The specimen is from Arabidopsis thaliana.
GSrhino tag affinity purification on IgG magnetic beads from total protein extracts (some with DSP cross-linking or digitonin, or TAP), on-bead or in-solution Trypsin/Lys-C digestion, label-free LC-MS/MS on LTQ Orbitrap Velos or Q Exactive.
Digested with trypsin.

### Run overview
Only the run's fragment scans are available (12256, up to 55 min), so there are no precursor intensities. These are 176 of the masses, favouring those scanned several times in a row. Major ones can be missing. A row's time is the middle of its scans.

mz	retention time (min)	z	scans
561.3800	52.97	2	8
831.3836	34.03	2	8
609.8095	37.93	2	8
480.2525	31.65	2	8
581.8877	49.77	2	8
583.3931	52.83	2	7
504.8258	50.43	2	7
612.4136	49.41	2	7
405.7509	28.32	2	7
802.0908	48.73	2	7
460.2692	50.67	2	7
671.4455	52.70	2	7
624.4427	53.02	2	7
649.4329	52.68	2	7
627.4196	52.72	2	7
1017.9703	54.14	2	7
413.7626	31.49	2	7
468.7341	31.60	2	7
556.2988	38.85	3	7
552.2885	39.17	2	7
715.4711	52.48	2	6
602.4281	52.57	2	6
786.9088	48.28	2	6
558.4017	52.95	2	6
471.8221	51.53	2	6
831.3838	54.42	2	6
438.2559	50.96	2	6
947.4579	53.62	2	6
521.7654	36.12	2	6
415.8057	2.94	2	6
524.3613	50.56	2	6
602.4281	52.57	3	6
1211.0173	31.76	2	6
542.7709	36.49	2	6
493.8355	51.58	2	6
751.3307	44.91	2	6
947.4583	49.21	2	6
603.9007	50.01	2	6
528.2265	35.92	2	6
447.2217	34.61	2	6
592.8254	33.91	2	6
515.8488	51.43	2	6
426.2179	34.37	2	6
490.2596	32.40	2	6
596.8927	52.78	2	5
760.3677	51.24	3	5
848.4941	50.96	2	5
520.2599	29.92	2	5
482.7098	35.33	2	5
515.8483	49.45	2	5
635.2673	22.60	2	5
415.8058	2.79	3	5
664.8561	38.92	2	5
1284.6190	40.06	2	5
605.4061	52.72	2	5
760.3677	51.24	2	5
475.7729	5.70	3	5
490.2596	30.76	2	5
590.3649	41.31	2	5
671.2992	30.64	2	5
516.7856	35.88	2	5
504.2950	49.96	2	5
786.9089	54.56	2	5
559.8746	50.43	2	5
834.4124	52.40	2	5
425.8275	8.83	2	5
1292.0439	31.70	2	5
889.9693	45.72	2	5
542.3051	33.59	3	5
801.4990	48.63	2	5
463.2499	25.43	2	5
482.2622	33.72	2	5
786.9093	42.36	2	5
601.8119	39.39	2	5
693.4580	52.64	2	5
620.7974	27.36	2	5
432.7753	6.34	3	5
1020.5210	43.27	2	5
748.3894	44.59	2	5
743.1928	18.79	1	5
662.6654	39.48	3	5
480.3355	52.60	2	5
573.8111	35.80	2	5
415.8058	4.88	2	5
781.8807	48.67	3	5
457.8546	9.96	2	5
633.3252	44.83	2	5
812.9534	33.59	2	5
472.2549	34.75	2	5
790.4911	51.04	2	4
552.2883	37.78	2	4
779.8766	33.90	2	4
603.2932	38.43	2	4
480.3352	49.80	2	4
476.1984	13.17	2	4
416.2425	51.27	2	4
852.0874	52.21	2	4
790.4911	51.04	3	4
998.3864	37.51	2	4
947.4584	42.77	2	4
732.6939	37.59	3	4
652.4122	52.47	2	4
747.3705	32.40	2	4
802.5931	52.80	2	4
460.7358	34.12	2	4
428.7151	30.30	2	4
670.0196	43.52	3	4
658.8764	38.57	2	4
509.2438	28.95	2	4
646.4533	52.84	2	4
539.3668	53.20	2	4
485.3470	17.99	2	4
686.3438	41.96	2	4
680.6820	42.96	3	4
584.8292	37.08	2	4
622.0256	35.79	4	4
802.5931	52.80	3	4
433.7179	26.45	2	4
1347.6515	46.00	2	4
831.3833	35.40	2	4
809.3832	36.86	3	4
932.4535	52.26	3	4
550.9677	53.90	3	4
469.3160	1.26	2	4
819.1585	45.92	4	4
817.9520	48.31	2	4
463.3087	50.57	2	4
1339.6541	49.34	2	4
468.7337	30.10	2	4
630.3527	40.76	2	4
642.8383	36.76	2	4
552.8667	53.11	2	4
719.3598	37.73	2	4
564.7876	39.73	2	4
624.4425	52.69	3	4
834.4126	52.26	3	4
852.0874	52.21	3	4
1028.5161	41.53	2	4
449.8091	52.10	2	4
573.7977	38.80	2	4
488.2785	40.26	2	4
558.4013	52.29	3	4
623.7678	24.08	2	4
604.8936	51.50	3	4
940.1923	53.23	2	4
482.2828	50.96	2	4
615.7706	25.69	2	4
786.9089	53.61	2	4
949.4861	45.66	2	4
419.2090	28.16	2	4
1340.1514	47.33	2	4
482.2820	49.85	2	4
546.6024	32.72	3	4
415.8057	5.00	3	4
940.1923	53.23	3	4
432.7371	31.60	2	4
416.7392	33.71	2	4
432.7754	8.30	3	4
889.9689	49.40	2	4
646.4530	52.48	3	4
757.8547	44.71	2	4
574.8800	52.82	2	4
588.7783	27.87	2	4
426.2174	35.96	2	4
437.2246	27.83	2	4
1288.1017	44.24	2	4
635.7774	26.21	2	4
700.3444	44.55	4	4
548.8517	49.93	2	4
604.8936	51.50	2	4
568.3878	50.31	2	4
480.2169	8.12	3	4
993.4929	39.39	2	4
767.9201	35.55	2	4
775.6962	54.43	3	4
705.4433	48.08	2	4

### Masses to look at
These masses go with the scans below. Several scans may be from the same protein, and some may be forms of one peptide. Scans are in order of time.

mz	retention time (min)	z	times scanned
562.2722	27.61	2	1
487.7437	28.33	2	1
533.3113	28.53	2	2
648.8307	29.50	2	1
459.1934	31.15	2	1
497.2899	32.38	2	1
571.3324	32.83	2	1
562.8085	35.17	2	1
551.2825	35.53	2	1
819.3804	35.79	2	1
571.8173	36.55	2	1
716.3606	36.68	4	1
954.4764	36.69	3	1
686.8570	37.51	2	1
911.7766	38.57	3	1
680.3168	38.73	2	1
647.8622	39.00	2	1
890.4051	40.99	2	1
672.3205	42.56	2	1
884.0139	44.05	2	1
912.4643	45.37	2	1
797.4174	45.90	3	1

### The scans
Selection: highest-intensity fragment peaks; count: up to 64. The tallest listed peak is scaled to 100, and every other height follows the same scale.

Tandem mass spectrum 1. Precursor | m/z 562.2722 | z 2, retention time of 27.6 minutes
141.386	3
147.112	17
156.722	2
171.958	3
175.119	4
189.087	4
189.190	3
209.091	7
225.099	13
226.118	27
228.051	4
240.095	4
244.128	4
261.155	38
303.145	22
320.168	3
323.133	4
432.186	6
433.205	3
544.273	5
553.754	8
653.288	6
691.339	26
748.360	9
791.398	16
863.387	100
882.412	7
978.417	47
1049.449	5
Matches:
1. YRELEGDNK 0.99
From: Nuclear transcription factor Y subunit B-1 (NFYB1, Q9SLG0)
Ions assigned: 147.112 [y1], 261.155 [y2], 433.205 [y4], 320.168 [b2], 691.339 [b5], 748.360 [b6], 863.387 [b7], 244.128 [y2-NH3], 303.145 [b2-NH3], 432.186 [b3-NH3], 553.754 [precursor-NH3(2+)]

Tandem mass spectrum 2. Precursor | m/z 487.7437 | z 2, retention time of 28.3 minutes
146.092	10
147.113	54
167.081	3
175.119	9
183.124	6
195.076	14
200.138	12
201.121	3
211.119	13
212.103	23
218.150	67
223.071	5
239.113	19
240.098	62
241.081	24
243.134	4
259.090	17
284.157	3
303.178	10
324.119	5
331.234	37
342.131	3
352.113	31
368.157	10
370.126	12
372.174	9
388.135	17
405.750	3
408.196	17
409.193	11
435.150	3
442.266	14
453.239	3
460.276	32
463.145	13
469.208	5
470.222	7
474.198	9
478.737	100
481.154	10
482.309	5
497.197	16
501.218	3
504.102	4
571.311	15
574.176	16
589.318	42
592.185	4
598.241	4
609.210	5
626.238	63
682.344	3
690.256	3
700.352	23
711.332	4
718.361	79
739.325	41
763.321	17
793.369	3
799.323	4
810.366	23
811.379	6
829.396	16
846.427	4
Matches:
1. QQEEELAK 0.99
From: hypothetical protein (AT9943_LOCUS1748, A0A7G2DUN1) (or a close relative)
Ions assigned: 147.113 [y1], 218.150 [y2], 331.234 [y3], 460.276 [y4], 589.318 [y5], 718.361 [y6], 846.427 [y7], 200.138 [y2-H2O], 201.121 [y2-NH3], 442.266 [y4-H2O], 571.311 [y5-H2O], 700.352 [y6-H2O], 829.396 [y7-NH3], 239.113 [b2-H2O], 240.098 [b2-NH3], 368.157 [b3-H2O], 497.197 [b4-H2O], 626.238 [b5-H2O], 739.325 [b6-H2O], 810.366 [b7-H2O], 478.737 [precursor-H2O(2+)], 241.081 [EE-H2O internal], 243.134 [EL internal], 259.090 [EE internal], 370.126 [EEE-H2O internal], 372.174 [EEL internal], 388.135 [EEE internal], 501.218 [EEEL internal]

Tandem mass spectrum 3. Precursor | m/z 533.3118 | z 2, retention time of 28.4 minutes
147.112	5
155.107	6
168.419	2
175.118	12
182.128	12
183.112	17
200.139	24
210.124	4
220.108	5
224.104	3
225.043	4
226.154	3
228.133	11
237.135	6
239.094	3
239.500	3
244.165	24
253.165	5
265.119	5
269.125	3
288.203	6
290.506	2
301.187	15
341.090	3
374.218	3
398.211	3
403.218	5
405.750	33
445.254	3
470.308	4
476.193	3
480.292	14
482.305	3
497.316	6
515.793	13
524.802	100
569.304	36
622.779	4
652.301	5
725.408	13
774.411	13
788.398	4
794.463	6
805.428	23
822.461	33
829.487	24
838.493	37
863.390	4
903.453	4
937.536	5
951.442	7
Matches:
1. QVIRPGNGPK 0.99
From: Peptidyl-prolyl cis-trans isomerase FKBP12 (FKBP12, Q8LGG0)
Ions assigned: 147.112 [y1], 244.165 [y2], 301.187 [y3], 569.304 [y6], 725.408 [y7], 838.493 [y8], 228.133 [b2], 497.316 [b4], 822.461 [b8], 226.154 [y2-H2O], 398.211 [y4-NH3], 210.124 [b2-H2O], 480.292 [b4-NH3], 374.218 [b7-H2O(2+)], 805.428 [b8-NH3], 403.218 [b8-NH3(2+)], 200.139 [a2], 794.463 [a8], 524.802 [precursor-NH3(2+)], 269.125 [PGN internal]

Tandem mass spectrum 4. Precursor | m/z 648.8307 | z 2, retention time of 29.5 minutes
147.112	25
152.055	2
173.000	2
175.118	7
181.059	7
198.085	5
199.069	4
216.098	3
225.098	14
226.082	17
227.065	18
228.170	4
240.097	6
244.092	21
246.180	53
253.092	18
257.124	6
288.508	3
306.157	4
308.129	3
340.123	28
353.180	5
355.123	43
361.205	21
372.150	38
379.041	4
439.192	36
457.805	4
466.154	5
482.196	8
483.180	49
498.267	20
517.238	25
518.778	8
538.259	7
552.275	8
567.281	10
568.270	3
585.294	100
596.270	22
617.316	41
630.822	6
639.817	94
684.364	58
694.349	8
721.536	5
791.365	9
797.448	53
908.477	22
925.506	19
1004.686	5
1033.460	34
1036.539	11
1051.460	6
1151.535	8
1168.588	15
Matches:
1. QDQQLVSHDVK 0.99
From: 60S ribosomal export protein NMD3 (AT9943_LOCUS6298, A0A7G2EB84)
Ions assigned: 147.112 [y1], 246.180 [y2], 361.205 [y3], 498.267 [y4], 585.294 [y5], 684.364 [y6], 797.448 [y7], 925.506 [y8], 1168.588 [y10], 244.092 [b2], 372.150 [b3], 228.170 [y2-H2O], 567.281 [y5-H2O], 568.270 [y5-NH3], 908.477 [y8-NH3], 1036.539 [y9-NH3], 226.082 [b2-H2O], 227.065 [b2-NH3], 355.123 [b3-NH3], 482.196 [b4-H2O], 483.180 [b4-NH3], 596.270 [b5-NH3], 694.349 [b6-H2O], 1033.460 [b9-H2O], 517.238 [b9-H2O(2+)], 216.098 [a2], 639.817 [precursor-H2O(2+)], 225.098 [SH internal], 253.092 [HD internal], 257.124 [QQ internal], 340.123 [SHD internal], 439.192 [VSHD internal]

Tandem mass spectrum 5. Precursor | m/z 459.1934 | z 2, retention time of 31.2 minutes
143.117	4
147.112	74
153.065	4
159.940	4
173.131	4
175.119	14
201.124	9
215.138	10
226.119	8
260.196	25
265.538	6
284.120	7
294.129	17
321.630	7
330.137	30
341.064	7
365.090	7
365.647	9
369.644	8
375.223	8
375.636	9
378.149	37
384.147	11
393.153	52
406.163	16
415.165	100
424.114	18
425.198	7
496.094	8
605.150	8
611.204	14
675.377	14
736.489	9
Matches: unassigned

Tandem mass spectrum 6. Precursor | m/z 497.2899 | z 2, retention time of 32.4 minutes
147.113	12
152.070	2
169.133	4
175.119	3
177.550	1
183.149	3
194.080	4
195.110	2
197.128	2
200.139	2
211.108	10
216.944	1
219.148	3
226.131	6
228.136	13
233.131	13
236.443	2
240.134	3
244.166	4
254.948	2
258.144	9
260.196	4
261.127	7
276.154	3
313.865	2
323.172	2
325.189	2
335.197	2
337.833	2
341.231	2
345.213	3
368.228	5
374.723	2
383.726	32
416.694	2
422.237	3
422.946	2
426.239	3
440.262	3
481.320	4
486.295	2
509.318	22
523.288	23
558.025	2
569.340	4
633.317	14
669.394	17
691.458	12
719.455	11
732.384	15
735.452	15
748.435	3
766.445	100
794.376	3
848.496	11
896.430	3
Matches:
1. VQPPQVTPK 0.99
From: ESP1 (AXX17_At1g68120, A0A178W8Y4)
Ions assigned: 147.113 [y1], 244.166 [y2], 345.213 [y3], 669.394 [y6], 335.197 [y6(2+)], 766.445 [y7], 383.726 [y7(2+)], 228.136 [b2], 325.189 [b3], 422.237 [b4], 748.435 [y7-H2O], 374.723 [y7-H2O(2+)], 211.108 [b2-NH3], 200.139 [a2], 323.172 [QPP internal], 523.288 [PPQVT internal]

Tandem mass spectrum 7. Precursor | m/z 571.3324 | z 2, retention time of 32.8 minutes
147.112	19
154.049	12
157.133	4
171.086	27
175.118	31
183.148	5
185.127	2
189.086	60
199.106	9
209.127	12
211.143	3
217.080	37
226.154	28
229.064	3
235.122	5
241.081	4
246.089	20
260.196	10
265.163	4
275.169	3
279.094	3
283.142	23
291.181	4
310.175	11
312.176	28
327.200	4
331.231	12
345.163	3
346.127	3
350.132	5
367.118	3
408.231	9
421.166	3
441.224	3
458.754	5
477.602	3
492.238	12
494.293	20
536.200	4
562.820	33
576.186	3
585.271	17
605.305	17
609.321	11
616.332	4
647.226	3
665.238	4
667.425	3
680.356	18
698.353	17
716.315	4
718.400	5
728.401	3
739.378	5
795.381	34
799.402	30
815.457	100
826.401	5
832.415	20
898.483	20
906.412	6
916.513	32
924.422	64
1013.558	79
Matches:
1. KPTPLLTTDR 0.99
From: Protein PAF1 homolog (VIP2, F4HQA1)
Ions assigned: 175.118 [y1], 492.238 [y4], 718.400 [y6], 815.457 [y7], 408.231 [y7(2+)], 458.754 [y8(2+)], 1013.558 [y9], 226.154 [b2], 327.200 [b3], 209.127 [b2-NH3], 310.175 [b3-NH3], 562.820 [precursor-NH3(2+)]

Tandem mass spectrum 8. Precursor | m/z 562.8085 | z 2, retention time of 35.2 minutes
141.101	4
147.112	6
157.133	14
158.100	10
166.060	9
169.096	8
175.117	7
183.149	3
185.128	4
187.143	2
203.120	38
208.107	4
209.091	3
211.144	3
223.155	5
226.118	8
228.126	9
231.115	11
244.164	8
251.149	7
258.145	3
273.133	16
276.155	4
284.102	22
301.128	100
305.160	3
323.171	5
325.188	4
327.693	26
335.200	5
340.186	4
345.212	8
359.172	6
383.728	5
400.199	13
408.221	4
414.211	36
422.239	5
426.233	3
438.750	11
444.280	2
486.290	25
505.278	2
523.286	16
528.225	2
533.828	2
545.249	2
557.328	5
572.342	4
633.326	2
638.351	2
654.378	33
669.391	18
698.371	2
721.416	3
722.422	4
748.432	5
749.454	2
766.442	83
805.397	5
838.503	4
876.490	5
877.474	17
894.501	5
Compared with scan 6, this peptide measures about 131.04 Da heavier. Shared peaks include scan 6's y1, y2, y3, y6, y6(2+), y7 and y7(2+). Moved by the same mass: that scan's b2 to 359.172 (b3 here).
Matches:
1. MVQPPQVTPK 0.99
From: ESP1 (AXX17_At1g68120, A0A178W8Y4)
Ions assigned: 147.112 [y1], 244.164 [y2], 345.212 [y3], 444.280 [y4], 572.342 [y5], 669.391 [y6], 335.200 [y6(2+)], 766.442 [y7], 383.728 [y7(2+)], 894.501 [y8], 231.115 [b2], 359.172 [b3], 748.432 [y7-H2O], 876.490 [y8-H2O], 877.474 [y8-NH3], 438.750 [y8-H2O(2+)], 203.120 [a2], 323.171 [QPP internal], 325.188 [VQP internal], 422.239 [VQPP internal], 426.233 [PQVT internal], 523.286 [PPQVT internal]

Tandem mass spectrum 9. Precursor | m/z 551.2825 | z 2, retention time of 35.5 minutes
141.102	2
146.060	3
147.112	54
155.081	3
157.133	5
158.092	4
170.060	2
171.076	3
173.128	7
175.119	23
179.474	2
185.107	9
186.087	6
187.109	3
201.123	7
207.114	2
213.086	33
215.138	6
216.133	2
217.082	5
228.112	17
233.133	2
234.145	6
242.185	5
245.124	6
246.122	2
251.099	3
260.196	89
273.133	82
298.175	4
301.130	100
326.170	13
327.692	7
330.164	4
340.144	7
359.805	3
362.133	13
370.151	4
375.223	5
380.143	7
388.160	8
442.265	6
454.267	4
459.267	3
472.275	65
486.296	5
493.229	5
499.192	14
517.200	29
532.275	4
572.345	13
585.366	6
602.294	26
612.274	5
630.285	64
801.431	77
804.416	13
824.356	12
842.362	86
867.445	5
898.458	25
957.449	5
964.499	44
Matches:
1. HYSELPDIK 0.99
From: Clathrin heavy chain 1 (CHC1, Q0WNJ6) (or a close relative)
Ions assigned: 147.112 [y1], 260.196 [y2], 375.223 [y3], 472.275 [y4], 801.431 [y7], 964.499 [y8], 301.130 [b2], 388.160 [b3], 517.200 [b4], 630.285 [b5], 842.362 [b7], 242.185 [y2-H2O], 454.267 [y4-H2O], 370.151 [b3-H2O], 499.192 [b4-H2O], 612.274 [b5-H2O], 824.356 [b7-H2O], 273.133 [a2], 602.294 [a5], 213.086 [PD internal], 217.082 [SE internal], 326.170 [LPD internal], 330.164 [SEL internal], 362.133 [YSE-H2O internal], 380.143 [YSE internal], 493.229 [YSEL internal]

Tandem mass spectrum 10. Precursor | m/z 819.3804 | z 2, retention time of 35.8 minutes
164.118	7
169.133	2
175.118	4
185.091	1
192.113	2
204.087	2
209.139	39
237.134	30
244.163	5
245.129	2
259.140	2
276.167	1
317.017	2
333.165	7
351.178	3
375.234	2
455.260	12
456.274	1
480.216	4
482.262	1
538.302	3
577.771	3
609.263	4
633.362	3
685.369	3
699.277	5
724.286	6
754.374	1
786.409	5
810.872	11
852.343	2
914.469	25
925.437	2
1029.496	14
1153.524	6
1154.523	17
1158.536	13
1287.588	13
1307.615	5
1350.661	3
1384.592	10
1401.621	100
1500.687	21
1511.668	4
Matches:
1. HVNEEDGATFYVTR 0.99
From: Uncharacterized protein T12C14_230 (T12C14_230, Q9LZN7)
Ions assigned: 175.118 [y1], 276.167 [y2], 375.234 [y3], 538.302 [y4], 685.369 [y5], 786.409 [y6], 914.469 [y8], 1029.496 [y9], 1158.536 [y10], 1287.588 [y11], 1401.621 [y12], 1500.687 [y13], 237.134 [b2], 351.178 [b3], 480.216 [b4], 609.263 [b5], 724.286 [b6], 852.343 [b8], 259.140 [y2-NH3], 1384.592 [y12-NH3], 333.165 [b3-H2O], 209.139 [a2], 810.872 [precursor-NH3(2+)]
Probably co-isolated: SPTPVPMGNPSDPNPK/2 at m/z 817.89, with 185.091 [b2], 244.163 [y2], 455.260 [y4], 482.262 [b5], 754.374 [y7], 925.437 [y9], 1153.524 [y11]

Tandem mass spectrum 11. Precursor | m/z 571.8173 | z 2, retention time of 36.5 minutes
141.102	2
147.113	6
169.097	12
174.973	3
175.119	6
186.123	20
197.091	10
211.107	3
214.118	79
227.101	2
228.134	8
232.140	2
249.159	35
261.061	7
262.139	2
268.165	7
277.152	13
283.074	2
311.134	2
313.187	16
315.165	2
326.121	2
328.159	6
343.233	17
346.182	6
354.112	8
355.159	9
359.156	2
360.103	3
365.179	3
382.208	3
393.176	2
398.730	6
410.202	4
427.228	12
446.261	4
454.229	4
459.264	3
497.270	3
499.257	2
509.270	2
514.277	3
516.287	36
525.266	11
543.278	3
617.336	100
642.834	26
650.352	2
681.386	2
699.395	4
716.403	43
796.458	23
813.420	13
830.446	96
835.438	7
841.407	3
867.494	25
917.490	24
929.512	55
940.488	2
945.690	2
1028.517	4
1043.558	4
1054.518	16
Matches:
1. VNVNVTGLNGR 0.99
From: THO complex subunit 4D (ALY4, Q6NQ72)
Ions assigned: 175.119 [y1], 232.140 [y2], 346.182 [y3], 459.264 [y4], 516.287 [y5], 617.336 [y6], 716.403 [y7], 830.446 [y8], 929.512 [y9], 1043.558 [y10], 214.118 [b2], 313.187 [b3], 427.228 [b4], 499.257 [y5-NH3], 813.420 [y8-NH3], 197.091 [b2-NH3], 410.202 [b4-NH3], 509.270 [b5-NH3], 186.123 [a2], 228.134 [LN internal], 315.165 [NVT internal], 328.159 [NVN internal]

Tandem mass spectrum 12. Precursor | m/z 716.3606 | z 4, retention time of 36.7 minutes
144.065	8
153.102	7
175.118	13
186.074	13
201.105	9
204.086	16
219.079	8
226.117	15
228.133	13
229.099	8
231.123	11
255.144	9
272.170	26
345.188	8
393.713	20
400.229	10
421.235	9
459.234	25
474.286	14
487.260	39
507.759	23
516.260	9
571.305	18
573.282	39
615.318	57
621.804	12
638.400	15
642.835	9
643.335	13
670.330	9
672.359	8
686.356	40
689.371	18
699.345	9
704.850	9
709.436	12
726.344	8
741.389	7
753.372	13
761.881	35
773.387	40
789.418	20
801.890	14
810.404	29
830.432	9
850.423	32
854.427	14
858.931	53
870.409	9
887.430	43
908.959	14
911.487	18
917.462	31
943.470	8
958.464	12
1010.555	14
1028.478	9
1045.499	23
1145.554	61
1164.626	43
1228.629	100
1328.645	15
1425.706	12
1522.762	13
Matches:
1. KHPTPQPMPMPPPPPSVSANSAQSQPR with an M+1 precursor 0.99
From: ESP1 (AXX17_At1g68120, A0A178W8Y4)
Ions assigned: 175.118 [y1], 272.170 [y2], 400.229 [y3], 487.260 [y4], 615.318 [y5], 686.356 [y6], 773.387 [y7], 887.430 [y8], 958.464 [y9], 1045.499 [y10], 1328.645 [y13], 1425.706 [y14], 1522.762 [y15], 761.881 [y15(2+)], 810.404 [y16(2+)], 858.931 [y17(2+)], 689.371 [b6], 345.188 [b6(2+)], 393.713 [b7(2+)], 917.462 [b8], 459.234 [b8(2+)], 507.759 [b9(2+)], 1145.554 [b10], 573.282 [b10(2+)], 621.804 [b11(2+)], 670.330 [b12(2+)], 908.959 [b17(2+)], 255.144 [y2-NH3], 870.409 [y8-NH3], 1028.478 [y10-NH3], 753.372 [y15-NH3(2+)], 801.890 [y16-NH3(2+)], 850.423 [b16-H2O(2+)], 943.470 [b18-H2O(2+)], 201.105 [PM-CO internal], 226.117 [PQ internal], 229.099 [PM internal]

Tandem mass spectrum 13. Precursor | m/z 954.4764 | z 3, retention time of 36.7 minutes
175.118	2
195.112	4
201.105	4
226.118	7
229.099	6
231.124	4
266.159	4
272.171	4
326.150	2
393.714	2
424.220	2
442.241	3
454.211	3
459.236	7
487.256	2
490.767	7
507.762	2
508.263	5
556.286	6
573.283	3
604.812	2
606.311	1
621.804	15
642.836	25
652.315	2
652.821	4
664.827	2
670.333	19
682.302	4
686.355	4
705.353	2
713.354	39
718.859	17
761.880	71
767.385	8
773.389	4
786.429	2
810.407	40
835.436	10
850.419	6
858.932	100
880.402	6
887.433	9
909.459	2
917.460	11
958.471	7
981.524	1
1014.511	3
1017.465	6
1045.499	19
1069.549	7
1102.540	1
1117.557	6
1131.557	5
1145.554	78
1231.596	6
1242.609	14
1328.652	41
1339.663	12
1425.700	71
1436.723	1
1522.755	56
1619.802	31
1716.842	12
Matches:
1. KHPTPQPMPMPPPPPSVSANSAQSQPR 0.99
From: ESP1 (AXX17_At1g68120, A0A178W8Y4)
Ions assigned: 175.118 [y1], 272.171 [y2], 487.256 [y4], 686.355 [y6], 773.389 [y7], 887.433 [y8], 958.471 [y9], 1045.499 [y10], 1231.596 [y12], 1328.652 [y13], 664.827 [y13(2+)], 1425.700 [y14], 713.354 [y14(2+)], 1522.755 [y15], 761.880 [y15(2+)], 1619.802 [y16], 810.407 [y16(2+)], 1716.842 [y17], 858.932 [y17(2+)], 266.159 [b2], 786.429 [b7], 393.714 [b7(2+)], 917.460 [b8], 459.236 [b8(2+)], 1014.511 [b9], 507.762 [b9(2+)], 1145.554 [b10], 573.283 [b10(2+)], 1242.609 [b11], 621.804 [b11(2+)], 1339.663 [b12], 670.333 [b12(2+)], 1436.723 [b13], 718.859 [b13(2+)], 767.385 [b14(2+)], 850.419 [b16-H2O(2+)], 1117.557 [a10], 195.112 [PP internal], 201.105 [PM-CO internal], 226.118 [PQ internal], 229.099 [PM internal], 326.150 [PMP internal], 424.220 [PTPQ internal], 454.211 [PQPM internal], 682.302 [PQPMPM internal]

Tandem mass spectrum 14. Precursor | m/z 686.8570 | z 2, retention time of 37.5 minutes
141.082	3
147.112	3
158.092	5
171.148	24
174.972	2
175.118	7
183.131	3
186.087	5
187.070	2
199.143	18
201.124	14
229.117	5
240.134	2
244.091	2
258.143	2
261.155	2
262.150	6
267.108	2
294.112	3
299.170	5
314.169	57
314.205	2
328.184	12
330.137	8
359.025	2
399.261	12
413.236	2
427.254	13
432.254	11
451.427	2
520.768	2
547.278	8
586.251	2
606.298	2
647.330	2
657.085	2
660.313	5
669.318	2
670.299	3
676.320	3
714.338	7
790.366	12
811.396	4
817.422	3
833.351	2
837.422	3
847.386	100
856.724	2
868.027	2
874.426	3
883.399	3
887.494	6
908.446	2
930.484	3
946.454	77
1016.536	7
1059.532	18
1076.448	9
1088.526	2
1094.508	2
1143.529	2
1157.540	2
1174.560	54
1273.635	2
Matches:
1. VVDIVGNEDAVSR 0.99
From: Replication factor C subunit 2 (RFC2, Q9CAM7)
Ions assigned: 175.118 [y1], 262.150 [y2], 432.254 [y4], 547.278 [y5], 676.320 [y6], 790.366 [y7], 847.386 [y8], 946.454 [y9], 1059.532 [y10], 1174.560 [y11], 1273.635 [y12], 199.143 [b2], 314.169 [b3], 427.254 [b4], 158.092 [y1-NH3], 1157.540 [y11-NH3], 171.148 [a2], 399.261 [a4], 187.070 [DA internal], 201.124 [DI-CO internal], 229.117 [DI internal], 240.134 [AVS-H2O internal], 244.091 [NE internal], 258.143 [AVS internal], 328.184 [VDI internal]

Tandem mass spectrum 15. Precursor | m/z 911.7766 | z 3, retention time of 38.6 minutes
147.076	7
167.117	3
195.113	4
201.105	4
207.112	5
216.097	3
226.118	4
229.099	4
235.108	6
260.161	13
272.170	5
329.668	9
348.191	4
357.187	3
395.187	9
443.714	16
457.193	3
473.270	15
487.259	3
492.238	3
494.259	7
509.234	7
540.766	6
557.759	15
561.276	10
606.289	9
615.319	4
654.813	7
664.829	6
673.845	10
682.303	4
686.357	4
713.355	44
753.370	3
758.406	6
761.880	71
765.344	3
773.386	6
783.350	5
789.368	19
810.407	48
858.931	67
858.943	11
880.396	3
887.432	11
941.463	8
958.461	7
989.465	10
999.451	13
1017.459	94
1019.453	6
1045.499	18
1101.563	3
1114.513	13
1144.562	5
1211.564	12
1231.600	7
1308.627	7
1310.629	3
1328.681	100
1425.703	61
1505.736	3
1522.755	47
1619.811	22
Relative to scan 13, the neutral mass is about 128.10 Da lighter. The peaks in common include scan 13's y13(2+), y14, y14(2+), y15, y15(2+), y16, y16(2+) and y17(2+). Moved by the same mass, divided by the ion's charge: scan 13's b7(2+) to 329.668 (b6(2+) here), b8 to 789.368 (b7 here), b8(2+) to 395.187 (b7(2+) here), b9(2+) to 443.714 (b8(2+) here), b10 to 1017.459 (b9 here).
Matches:
1. HPTPQPMPMPPPPPSVSANSAQSQPR 0.99
From: ESP1 (AXX17_At1g68120, A0A178W8Y4)
Ions assigned: 272.170 [y2], 487.259 [y4], 615.319 [y5], 686.357 [y6], 773.386 [y7], 887.432 [y8], 958.461 [y9], 1045.499 [y10], 1144.562 [y11], 1231.600 [y12], 664.829 [y13(2+)], 1425.703 [y14], 713.355 [y14(2+)], 1522.755 [y15], 761.880 [y15(2+)], 1619.811 [y16], 810.407 [y16(2+)], 858.931 [y17(2+)], 561.276 [b5], 329.668 [b6(2+)], 789.368 [b7], 395.187 [b7(2+)], 443.714 [b8(2+)], 1017.459 [b9], 509.234 [b9(2+)], 1114.513 [b10], 557.759 [b10(2+)], 1211.564 [b11], 606.289 [b11(2+)], 1308.627 [b12], 654.813 [b12(2+)], 1310.629 [y13-H2O], 1505.736 [y15-NH3], 753.370 [y15-NH3(2+)], 999.451 [b9-H2O], 989.465 [a9], 167.117 [PP-CO internal], 195.113 [PP internal], 201.105 [PM-CO internal], 216.097 [QS internal], 226.118 [PQ internal], 229.099 [PM internal], 457.193 [PMPM internal], 682.303 [PQPMPM internal]

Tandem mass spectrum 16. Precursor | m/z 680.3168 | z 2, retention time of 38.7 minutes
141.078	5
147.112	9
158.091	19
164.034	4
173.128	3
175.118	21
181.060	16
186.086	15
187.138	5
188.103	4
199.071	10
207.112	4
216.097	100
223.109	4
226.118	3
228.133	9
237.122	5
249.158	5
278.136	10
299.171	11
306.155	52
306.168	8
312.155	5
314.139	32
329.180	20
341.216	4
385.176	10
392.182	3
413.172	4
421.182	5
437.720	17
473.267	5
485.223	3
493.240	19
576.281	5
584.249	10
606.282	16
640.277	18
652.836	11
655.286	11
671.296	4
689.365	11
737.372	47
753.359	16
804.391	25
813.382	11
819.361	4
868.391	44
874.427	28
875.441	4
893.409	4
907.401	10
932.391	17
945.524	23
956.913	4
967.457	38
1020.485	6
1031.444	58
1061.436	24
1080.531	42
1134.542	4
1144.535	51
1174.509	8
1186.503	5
Matches:
1. SQLYDIM(ox)SQMK 0.98
From: ESP1 (AXX17_At1g68120, A0A178W8Y4)
Ions assigned: 147.112 [y1], 493.240 [y4], 640.277 [y5], 753.359 [y6], 868.391 [y7], 1031.444 [y8], 1144.535 [y9], 216.097 [b2], 329.180 [b3], 576.281 [y5-CH4SO], 689.365 [y6-CH4SO], 804.391 [y7-CH4SO], 967.457 [y8-CH4SO], 1080.531 [y9-CH4SO], 199.071 [b2-NH3], 312.155 [b3-NH3], 188.103 [a2], 392.182 [LYD internal]

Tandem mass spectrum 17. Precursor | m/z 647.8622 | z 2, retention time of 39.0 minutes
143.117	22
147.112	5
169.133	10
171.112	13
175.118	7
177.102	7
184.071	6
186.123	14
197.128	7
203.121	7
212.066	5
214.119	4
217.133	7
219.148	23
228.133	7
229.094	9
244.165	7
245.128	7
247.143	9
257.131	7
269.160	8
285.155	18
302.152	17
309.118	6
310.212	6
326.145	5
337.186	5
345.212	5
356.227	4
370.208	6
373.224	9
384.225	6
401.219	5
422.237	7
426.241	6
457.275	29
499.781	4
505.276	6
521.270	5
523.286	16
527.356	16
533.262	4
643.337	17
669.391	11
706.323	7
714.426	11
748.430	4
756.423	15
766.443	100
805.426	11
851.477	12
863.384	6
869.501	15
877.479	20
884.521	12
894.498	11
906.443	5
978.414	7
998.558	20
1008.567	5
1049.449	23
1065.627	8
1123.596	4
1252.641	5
Against scan 8, the neutral mass is about 170.11 Da heavier. Shared peaks include that scan's y1, y2, y3, y6, y7 and y8. Shifted by that mass: scan 8's b2 to 401.219 (b4 here).
Matches:
1. LGMVQPPQVTPK 0.99
From: ESP1 (AXX17_At1g68120, A0A178W8Y4)
Ions assigned: 147.112 [y1], 244.165 [y2], 345.212 [y3], 669.391 [y6], 766.443 [y7], 894.498 [y8], 171.112 [b2], 302.152 [b3], 401.219 [b4], 748.430 [y7-H2O], 877.479 [y8-NH3], 143.117 [a2], 373.224 [a4], 422.237 [VQPP internal], 523.286 [PPQVT internal]

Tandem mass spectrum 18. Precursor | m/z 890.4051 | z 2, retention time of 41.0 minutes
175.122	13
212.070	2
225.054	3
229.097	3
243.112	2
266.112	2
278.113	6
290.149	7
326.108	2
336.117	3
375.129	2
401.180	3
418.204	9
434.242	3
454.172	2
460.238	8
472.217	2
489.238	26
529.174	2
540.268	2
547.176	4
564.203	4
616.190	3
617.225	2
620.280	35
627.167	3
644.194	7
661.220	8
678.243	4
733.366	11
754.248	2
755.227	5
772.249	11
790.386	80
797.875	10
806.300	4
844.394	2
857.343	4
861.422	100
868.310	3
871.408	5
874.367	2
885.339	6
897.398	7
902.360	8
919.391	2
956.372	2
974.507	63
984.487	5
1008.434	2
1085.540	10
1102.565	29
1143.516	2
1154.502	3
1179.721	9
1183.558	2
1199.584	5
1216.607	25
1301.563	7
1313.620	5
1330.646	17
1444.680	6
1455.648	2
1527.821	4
Matches:
1. GDYNNNQLAGLMAQDR 0.99
From: ESP1 (AXX17_At1g68120, A0A178W8Y4)
Ions assigned: 175.122 [y1], 290.149 [y2], 418.204 [y3], 489.238 [y4], 620.280 [y5], 733.366 [y6], 790.386 [y7], 861.422 [y8], 974.507 [y9], 1102.565 [y10], 1216.607 [y11], 1330.646 [y12], 1444.680 [y13], 336.117 [b3], 564.203 [b5], 678.243 [b6], 806.300 [b7], 919.391 [b8], 401.180 [y3-NH3], 472.217 [y4-NH3], 844.394 [y8-NH3], 1085.540 [y10-NH3], 1199.584 [y11-NH3], 1313.620 [y12-NH3], 547.176 [b5-NH3], 661.220 [b6-NH3], 902.360 [b8-NH3], 1143.516 [b11-NH3], 278.113 [YN internal]

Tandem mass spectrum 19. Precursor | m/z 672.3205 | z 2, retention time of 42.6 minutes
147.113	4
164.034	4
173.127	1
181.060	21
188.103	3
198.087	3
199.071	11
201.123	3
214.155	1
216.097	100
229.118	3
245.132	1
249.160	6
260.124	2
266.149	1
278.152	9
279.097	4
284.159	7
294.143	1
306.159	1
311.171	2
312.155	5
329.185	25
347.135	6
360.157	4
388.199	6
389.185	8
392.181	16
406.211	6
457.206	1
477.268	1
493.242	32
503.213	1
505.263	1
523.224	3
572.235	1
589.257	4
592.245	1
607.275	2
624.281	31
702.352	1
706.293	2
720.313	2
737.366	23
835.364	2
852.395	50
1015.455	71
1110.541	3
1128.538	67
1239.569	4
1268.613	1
Against scan 16, the neutral mass is about 15.99 Da lighter. The peaks in common include that scan's b2, b3, y1 and y4. Moved by the same mass: scan 16's y5 to 624.281, y6 to 737.366, y7 to 852.395, y8 to 1015.455, y9 to 1128.538.
Matches:
1. SQLYDIMSQMK 0.99
From: ESP1 (AXX17_At1g68120, A0A178W8Y4)
Ions assigned: 147.113 [y1], 278.152 [y2], 406.211 [y3], 493.242 [y4], 624.281 [y5], 737.366 [y6], 852.395 [y7], 1015.455 [y8], 1128.538 [y9], 216.097 [b2], 329.185 [b3], 607.275 [b5], 388.199 [y3-H2O], 389.185 [y3-NH3], 835.364 [y7-NH3], 1239.569 [y10-NH3], 198.087 [b2-H2O], 199.071 [b2-NH3], 311.171 [b3-H2O], 312.155 [b3-NH3], 589.257 [b5-H2O], 188.103 [a2], 201.123 [DI-CO internal], 229.118 [DI internal], 245.132 [IM internal], 279.097 [YD internal], 347.135 [MSQ internal], 360.157 [DIM internal], 392.181 [LYD internal], 505.263 [LYDI internal], 523.224 [YDIM internal]

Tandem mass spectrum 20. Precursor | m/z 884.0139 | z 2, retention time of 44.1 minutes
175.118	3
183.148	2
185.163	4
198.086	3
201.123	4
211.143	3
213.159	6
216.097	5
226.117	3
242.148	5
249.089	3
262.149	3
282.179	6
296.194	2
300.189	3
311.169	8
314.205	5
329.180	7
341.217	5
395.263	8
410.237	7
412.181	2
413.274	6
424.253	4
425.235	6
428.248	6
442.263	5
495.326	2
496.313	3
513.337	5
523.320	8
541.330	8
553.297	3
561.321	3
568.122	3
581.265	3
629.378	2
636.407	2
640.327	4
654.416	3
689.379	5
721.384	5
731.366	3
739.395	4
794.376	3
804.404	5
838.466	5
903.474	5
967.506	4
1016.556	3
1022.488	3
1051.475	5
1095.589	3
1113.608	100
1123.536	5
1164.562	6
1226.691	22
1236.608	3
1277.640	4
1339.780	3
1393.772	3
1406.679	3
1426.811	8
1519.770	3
Matches:
1. VLQSLIPIVDQSVVEK 0.99
From: Serine/threonine-protein phosphatase 2A 65 kDa regulatory subunit A beta isoform (PP2AA2, Q38950)
Ions assigned: 561.321 [y5], 689.379 [y6], 804.404 [y7], 903.474 [y8], 1016.556 [y9], 1113.608 [y10], 1226.691 [y11], 1339.780 [y12], 1426.811 [y13], 213.159 [b2], 341.217 [b3], 428.248 [b4], 541.330 [b5], 654.416 [b6], 1095.589 [y10-H2O], 410.237 [b4-H2O], 523.320 [b5-H2O], 636.407 [b6-H2O], 185.163 [a2], 513.337 [a5], 183.148 [IP-CO internal], 198.086 [QS-H2O internal], 201.123 [SL internal], 211.143 [IP internal], 216.097 [QS internal], 242.148 [LQ internal], 296.194 [SLI-H2O internal], 311.169 [LQS-H2O internal], 314.205 [SLI internal], 329.180 [LQS internal], 425.235 [PIVD internal], 442.263 [LQSL internal], 553.297 [PIVDQ internal], 640.327 [PIVDQS internal]

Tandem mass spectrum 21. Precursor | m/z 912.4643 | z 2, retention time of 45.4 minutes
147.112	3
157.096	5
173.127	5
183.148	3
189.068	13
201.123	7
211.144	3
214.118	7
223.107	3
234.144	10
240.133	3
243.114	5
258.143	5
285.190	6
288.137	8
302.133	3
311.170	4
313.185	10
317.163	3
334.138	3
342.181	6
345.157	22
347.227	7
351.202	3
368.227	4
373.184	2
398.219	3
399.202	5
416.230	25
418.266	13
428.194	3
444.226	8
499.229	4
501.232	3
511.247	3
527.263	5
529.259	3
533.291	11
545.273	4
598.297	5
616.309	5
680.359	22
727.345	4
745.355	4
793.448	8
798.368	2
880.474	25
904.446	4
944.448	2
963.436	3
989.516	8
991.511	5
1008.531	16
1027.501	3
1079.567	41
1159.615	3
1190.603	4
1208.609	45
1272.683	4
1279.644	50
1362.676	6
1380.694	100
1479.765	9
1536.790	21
Matches:
1. MGVGVTAEAQSIFDALSK 0.99
From: AD domain-containing protein (At1g24050, A0A178WHV7)
Ions assigned: 147.112 [y1], 234.144 [y2], 347.227 [y3], 418.266 [y4], 533.291 [y5], 680.359 [y6], 793.448 [y7], 880.474 [y8], 1008.531 [y9], 1079.567 [y10], 1208.609 [y11], 1279.644 [y12], 1380.694 [y13], 1479.765 [y14], 1536.790 [y15], 189.068 [b2], 288.137 [b3], 345.157 [b4], 444.226 [b5], 545.273 [b6], 616.309 [b7], 745.355 [b8], 944.448 [b10], 991.511 [y9-NH3], 1190.603 [y11-H2O], 1362.676 [y13-H2O], 527.263 [b6-H2O], 598.297 [b7-H2O], 727.345 [b8-H2O], 317.163 [a4], 416.230 [a5], 157.096 [GV internal], 173.127 [VT-CO internal], 201.123 [VT internal], 214.118 [GVG internal], 240.133 [GVT-H2O internal], 258.143 [GVT internal], 302.133 [TAE internal], 313.185 [GVGV internal], 334.138 [FDA internal]

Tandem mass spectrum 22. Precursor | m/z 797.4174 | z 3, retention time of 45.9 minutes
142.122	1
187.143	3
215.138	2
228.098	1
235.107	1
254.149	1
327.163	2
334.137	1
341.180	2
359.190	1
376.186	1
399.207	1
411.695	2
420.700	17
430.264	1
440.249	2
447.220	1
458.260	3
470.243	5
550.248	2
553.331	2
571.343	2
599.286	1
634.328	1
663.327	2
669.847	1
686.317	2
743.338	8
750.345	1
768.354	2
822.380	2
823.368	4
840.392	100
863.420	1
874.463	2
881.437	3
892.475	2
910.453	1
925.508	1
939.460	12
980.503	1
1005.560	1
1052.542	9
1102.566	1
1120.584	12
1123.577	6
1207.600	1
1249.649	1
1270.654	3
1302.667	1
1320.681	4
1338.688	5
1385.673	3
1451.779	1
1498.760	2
Matches:
1. LTGSVLSSFLDFALVPGSEAHSR 0.99
From: hypothetical protein (AT9943_LOCUS1748, A0A7G2DUN1)
Ions assigned: 399.207 [y3], 470.243 [y4], 599.286 [y5], 686.317 [y6], 743.338 [y7], 840.392 [y8], 420.700 [y8(2+)], 939.460 [y9], 1052.542 [y10], 1123.577 [y11], 1270.654 [y12], 1385.673 [y13], 1498.760 [y14], 910.453 [y17(2+)], 215.138 [b2], 359.190 [b4], 458.260 [b5], 571.343 [b6], 892.475 [b9], 1005.560 [b10], 1120.584 [b11], 1338.688 [b13], 1451.779 [b14], 822.380 [y8-H2O], 823.368 [y8-NH3], 411.695 [y8-H2O(2+)], 254.149 [b3-H2O], 341.180 [b4-H2O], 440.249 [b5-H2O], 553.331 [b6-H2O], 874.463 [b9-H2O], 1102.566 [b11-H2O], 1249.649 [b12-H2O], 1320.681 [b13-H2O], 187.143 [a2], 430.264 [a5], 235.107 [SF internal], 334.137 [DFA internal], 376.186 [FLD internal], 447.220 [LDFA internal]

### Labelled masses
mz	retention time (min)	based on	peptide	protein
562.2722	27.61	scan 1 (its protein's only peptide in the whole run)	YRELEGDNK	NFYB1 (rests on one peptide)
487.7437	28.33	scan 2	QQEEELAK	hypothetical protein (A0A7G2DUN1) (or a close relative)
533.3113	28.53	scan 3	QVIRPGNGPK	FKBP12
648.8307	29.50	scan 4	QDQQLVSHDVK	60S ribosomal export protein NMD3 (A0A7G2EB84)
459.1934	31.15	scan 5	unlabelled	-
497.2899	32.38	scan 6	VQPPQVTPK	ESP1 (A0A178W8Y4)
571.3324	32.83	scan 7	KPTPLLTTDR	VIP2
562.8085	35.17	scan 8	MVQPPQVTPK	ESP1 (A0A178W8Y4)
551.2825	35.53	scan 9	HYSELPDIK	CHC1 (or a close relative)
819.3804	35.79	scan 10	HVNEEDGATFYVTR	Uncharacterized protein T12C14_230 (Q9LZN7)
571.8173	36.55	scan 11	VNVNVTGLNGR	ALY4
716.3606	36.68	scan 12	KHPTPQPMPMPPPPPSVSANSAQSQPR with an M+1 precursor	ESP1 (A0A178W8Y4)
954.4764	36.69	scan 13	KHPTPQPMPMPPPPPSVSANSAQSQPR	ESP1 (A0A178W8Y4)
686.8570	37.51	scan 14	VVDIVGNEDAVSR	RFC2
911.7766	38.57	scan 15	HPTPQPMPMPPPPPSVSANSAQSQPR	ESP1 (A0A178W8Y4)
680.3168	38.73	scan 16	SQLYDIM(ox)SQMK	ESP1 (A0A178W8Y4)
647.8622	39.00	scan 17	LGMVQPPQVTPK	ESP1 (A0A178W8Y4)
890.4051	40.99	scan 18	GDYNNNQLAGLMAQDR	ESP1 (A0A178W8Y4)
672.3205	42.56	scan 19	SQLYDIMSQMK	ESP1 (A0A178W8Y4)
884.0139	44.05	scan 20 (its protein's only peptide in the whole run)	VLQSLIPIVDQSVVEK	PP2AA2 (rests on one peptide)
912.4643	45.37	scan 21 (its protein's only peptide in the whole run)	MGVGVTAEAQSIFDALSK	AD domain-containing protein (A0A178WHV7) (rests on one peptide)
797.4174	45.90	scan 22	LTGSVLSSFLDFALVPGSEAHSR	hypothetical protein (A0A7G2DUN1)

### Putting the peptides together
- Scans 2 and 22: 2 peptides of hypothetical protein (AT9943_LOCUS1748, A0A7G2DUN1). These scans cover residues 360-382 and 770-777 of its 787 residues. 1 of the peptides could also come from a close relative.
- Scans 6, 8, 12, 13, 15, 16, 17, 18 and 19: 7 peptides of ESP1 (AXX17_At1g68120, A0A178W8Y4). These scans cover residues 22-32, 63-74, 124-150 and 291-306 of its 388 residues.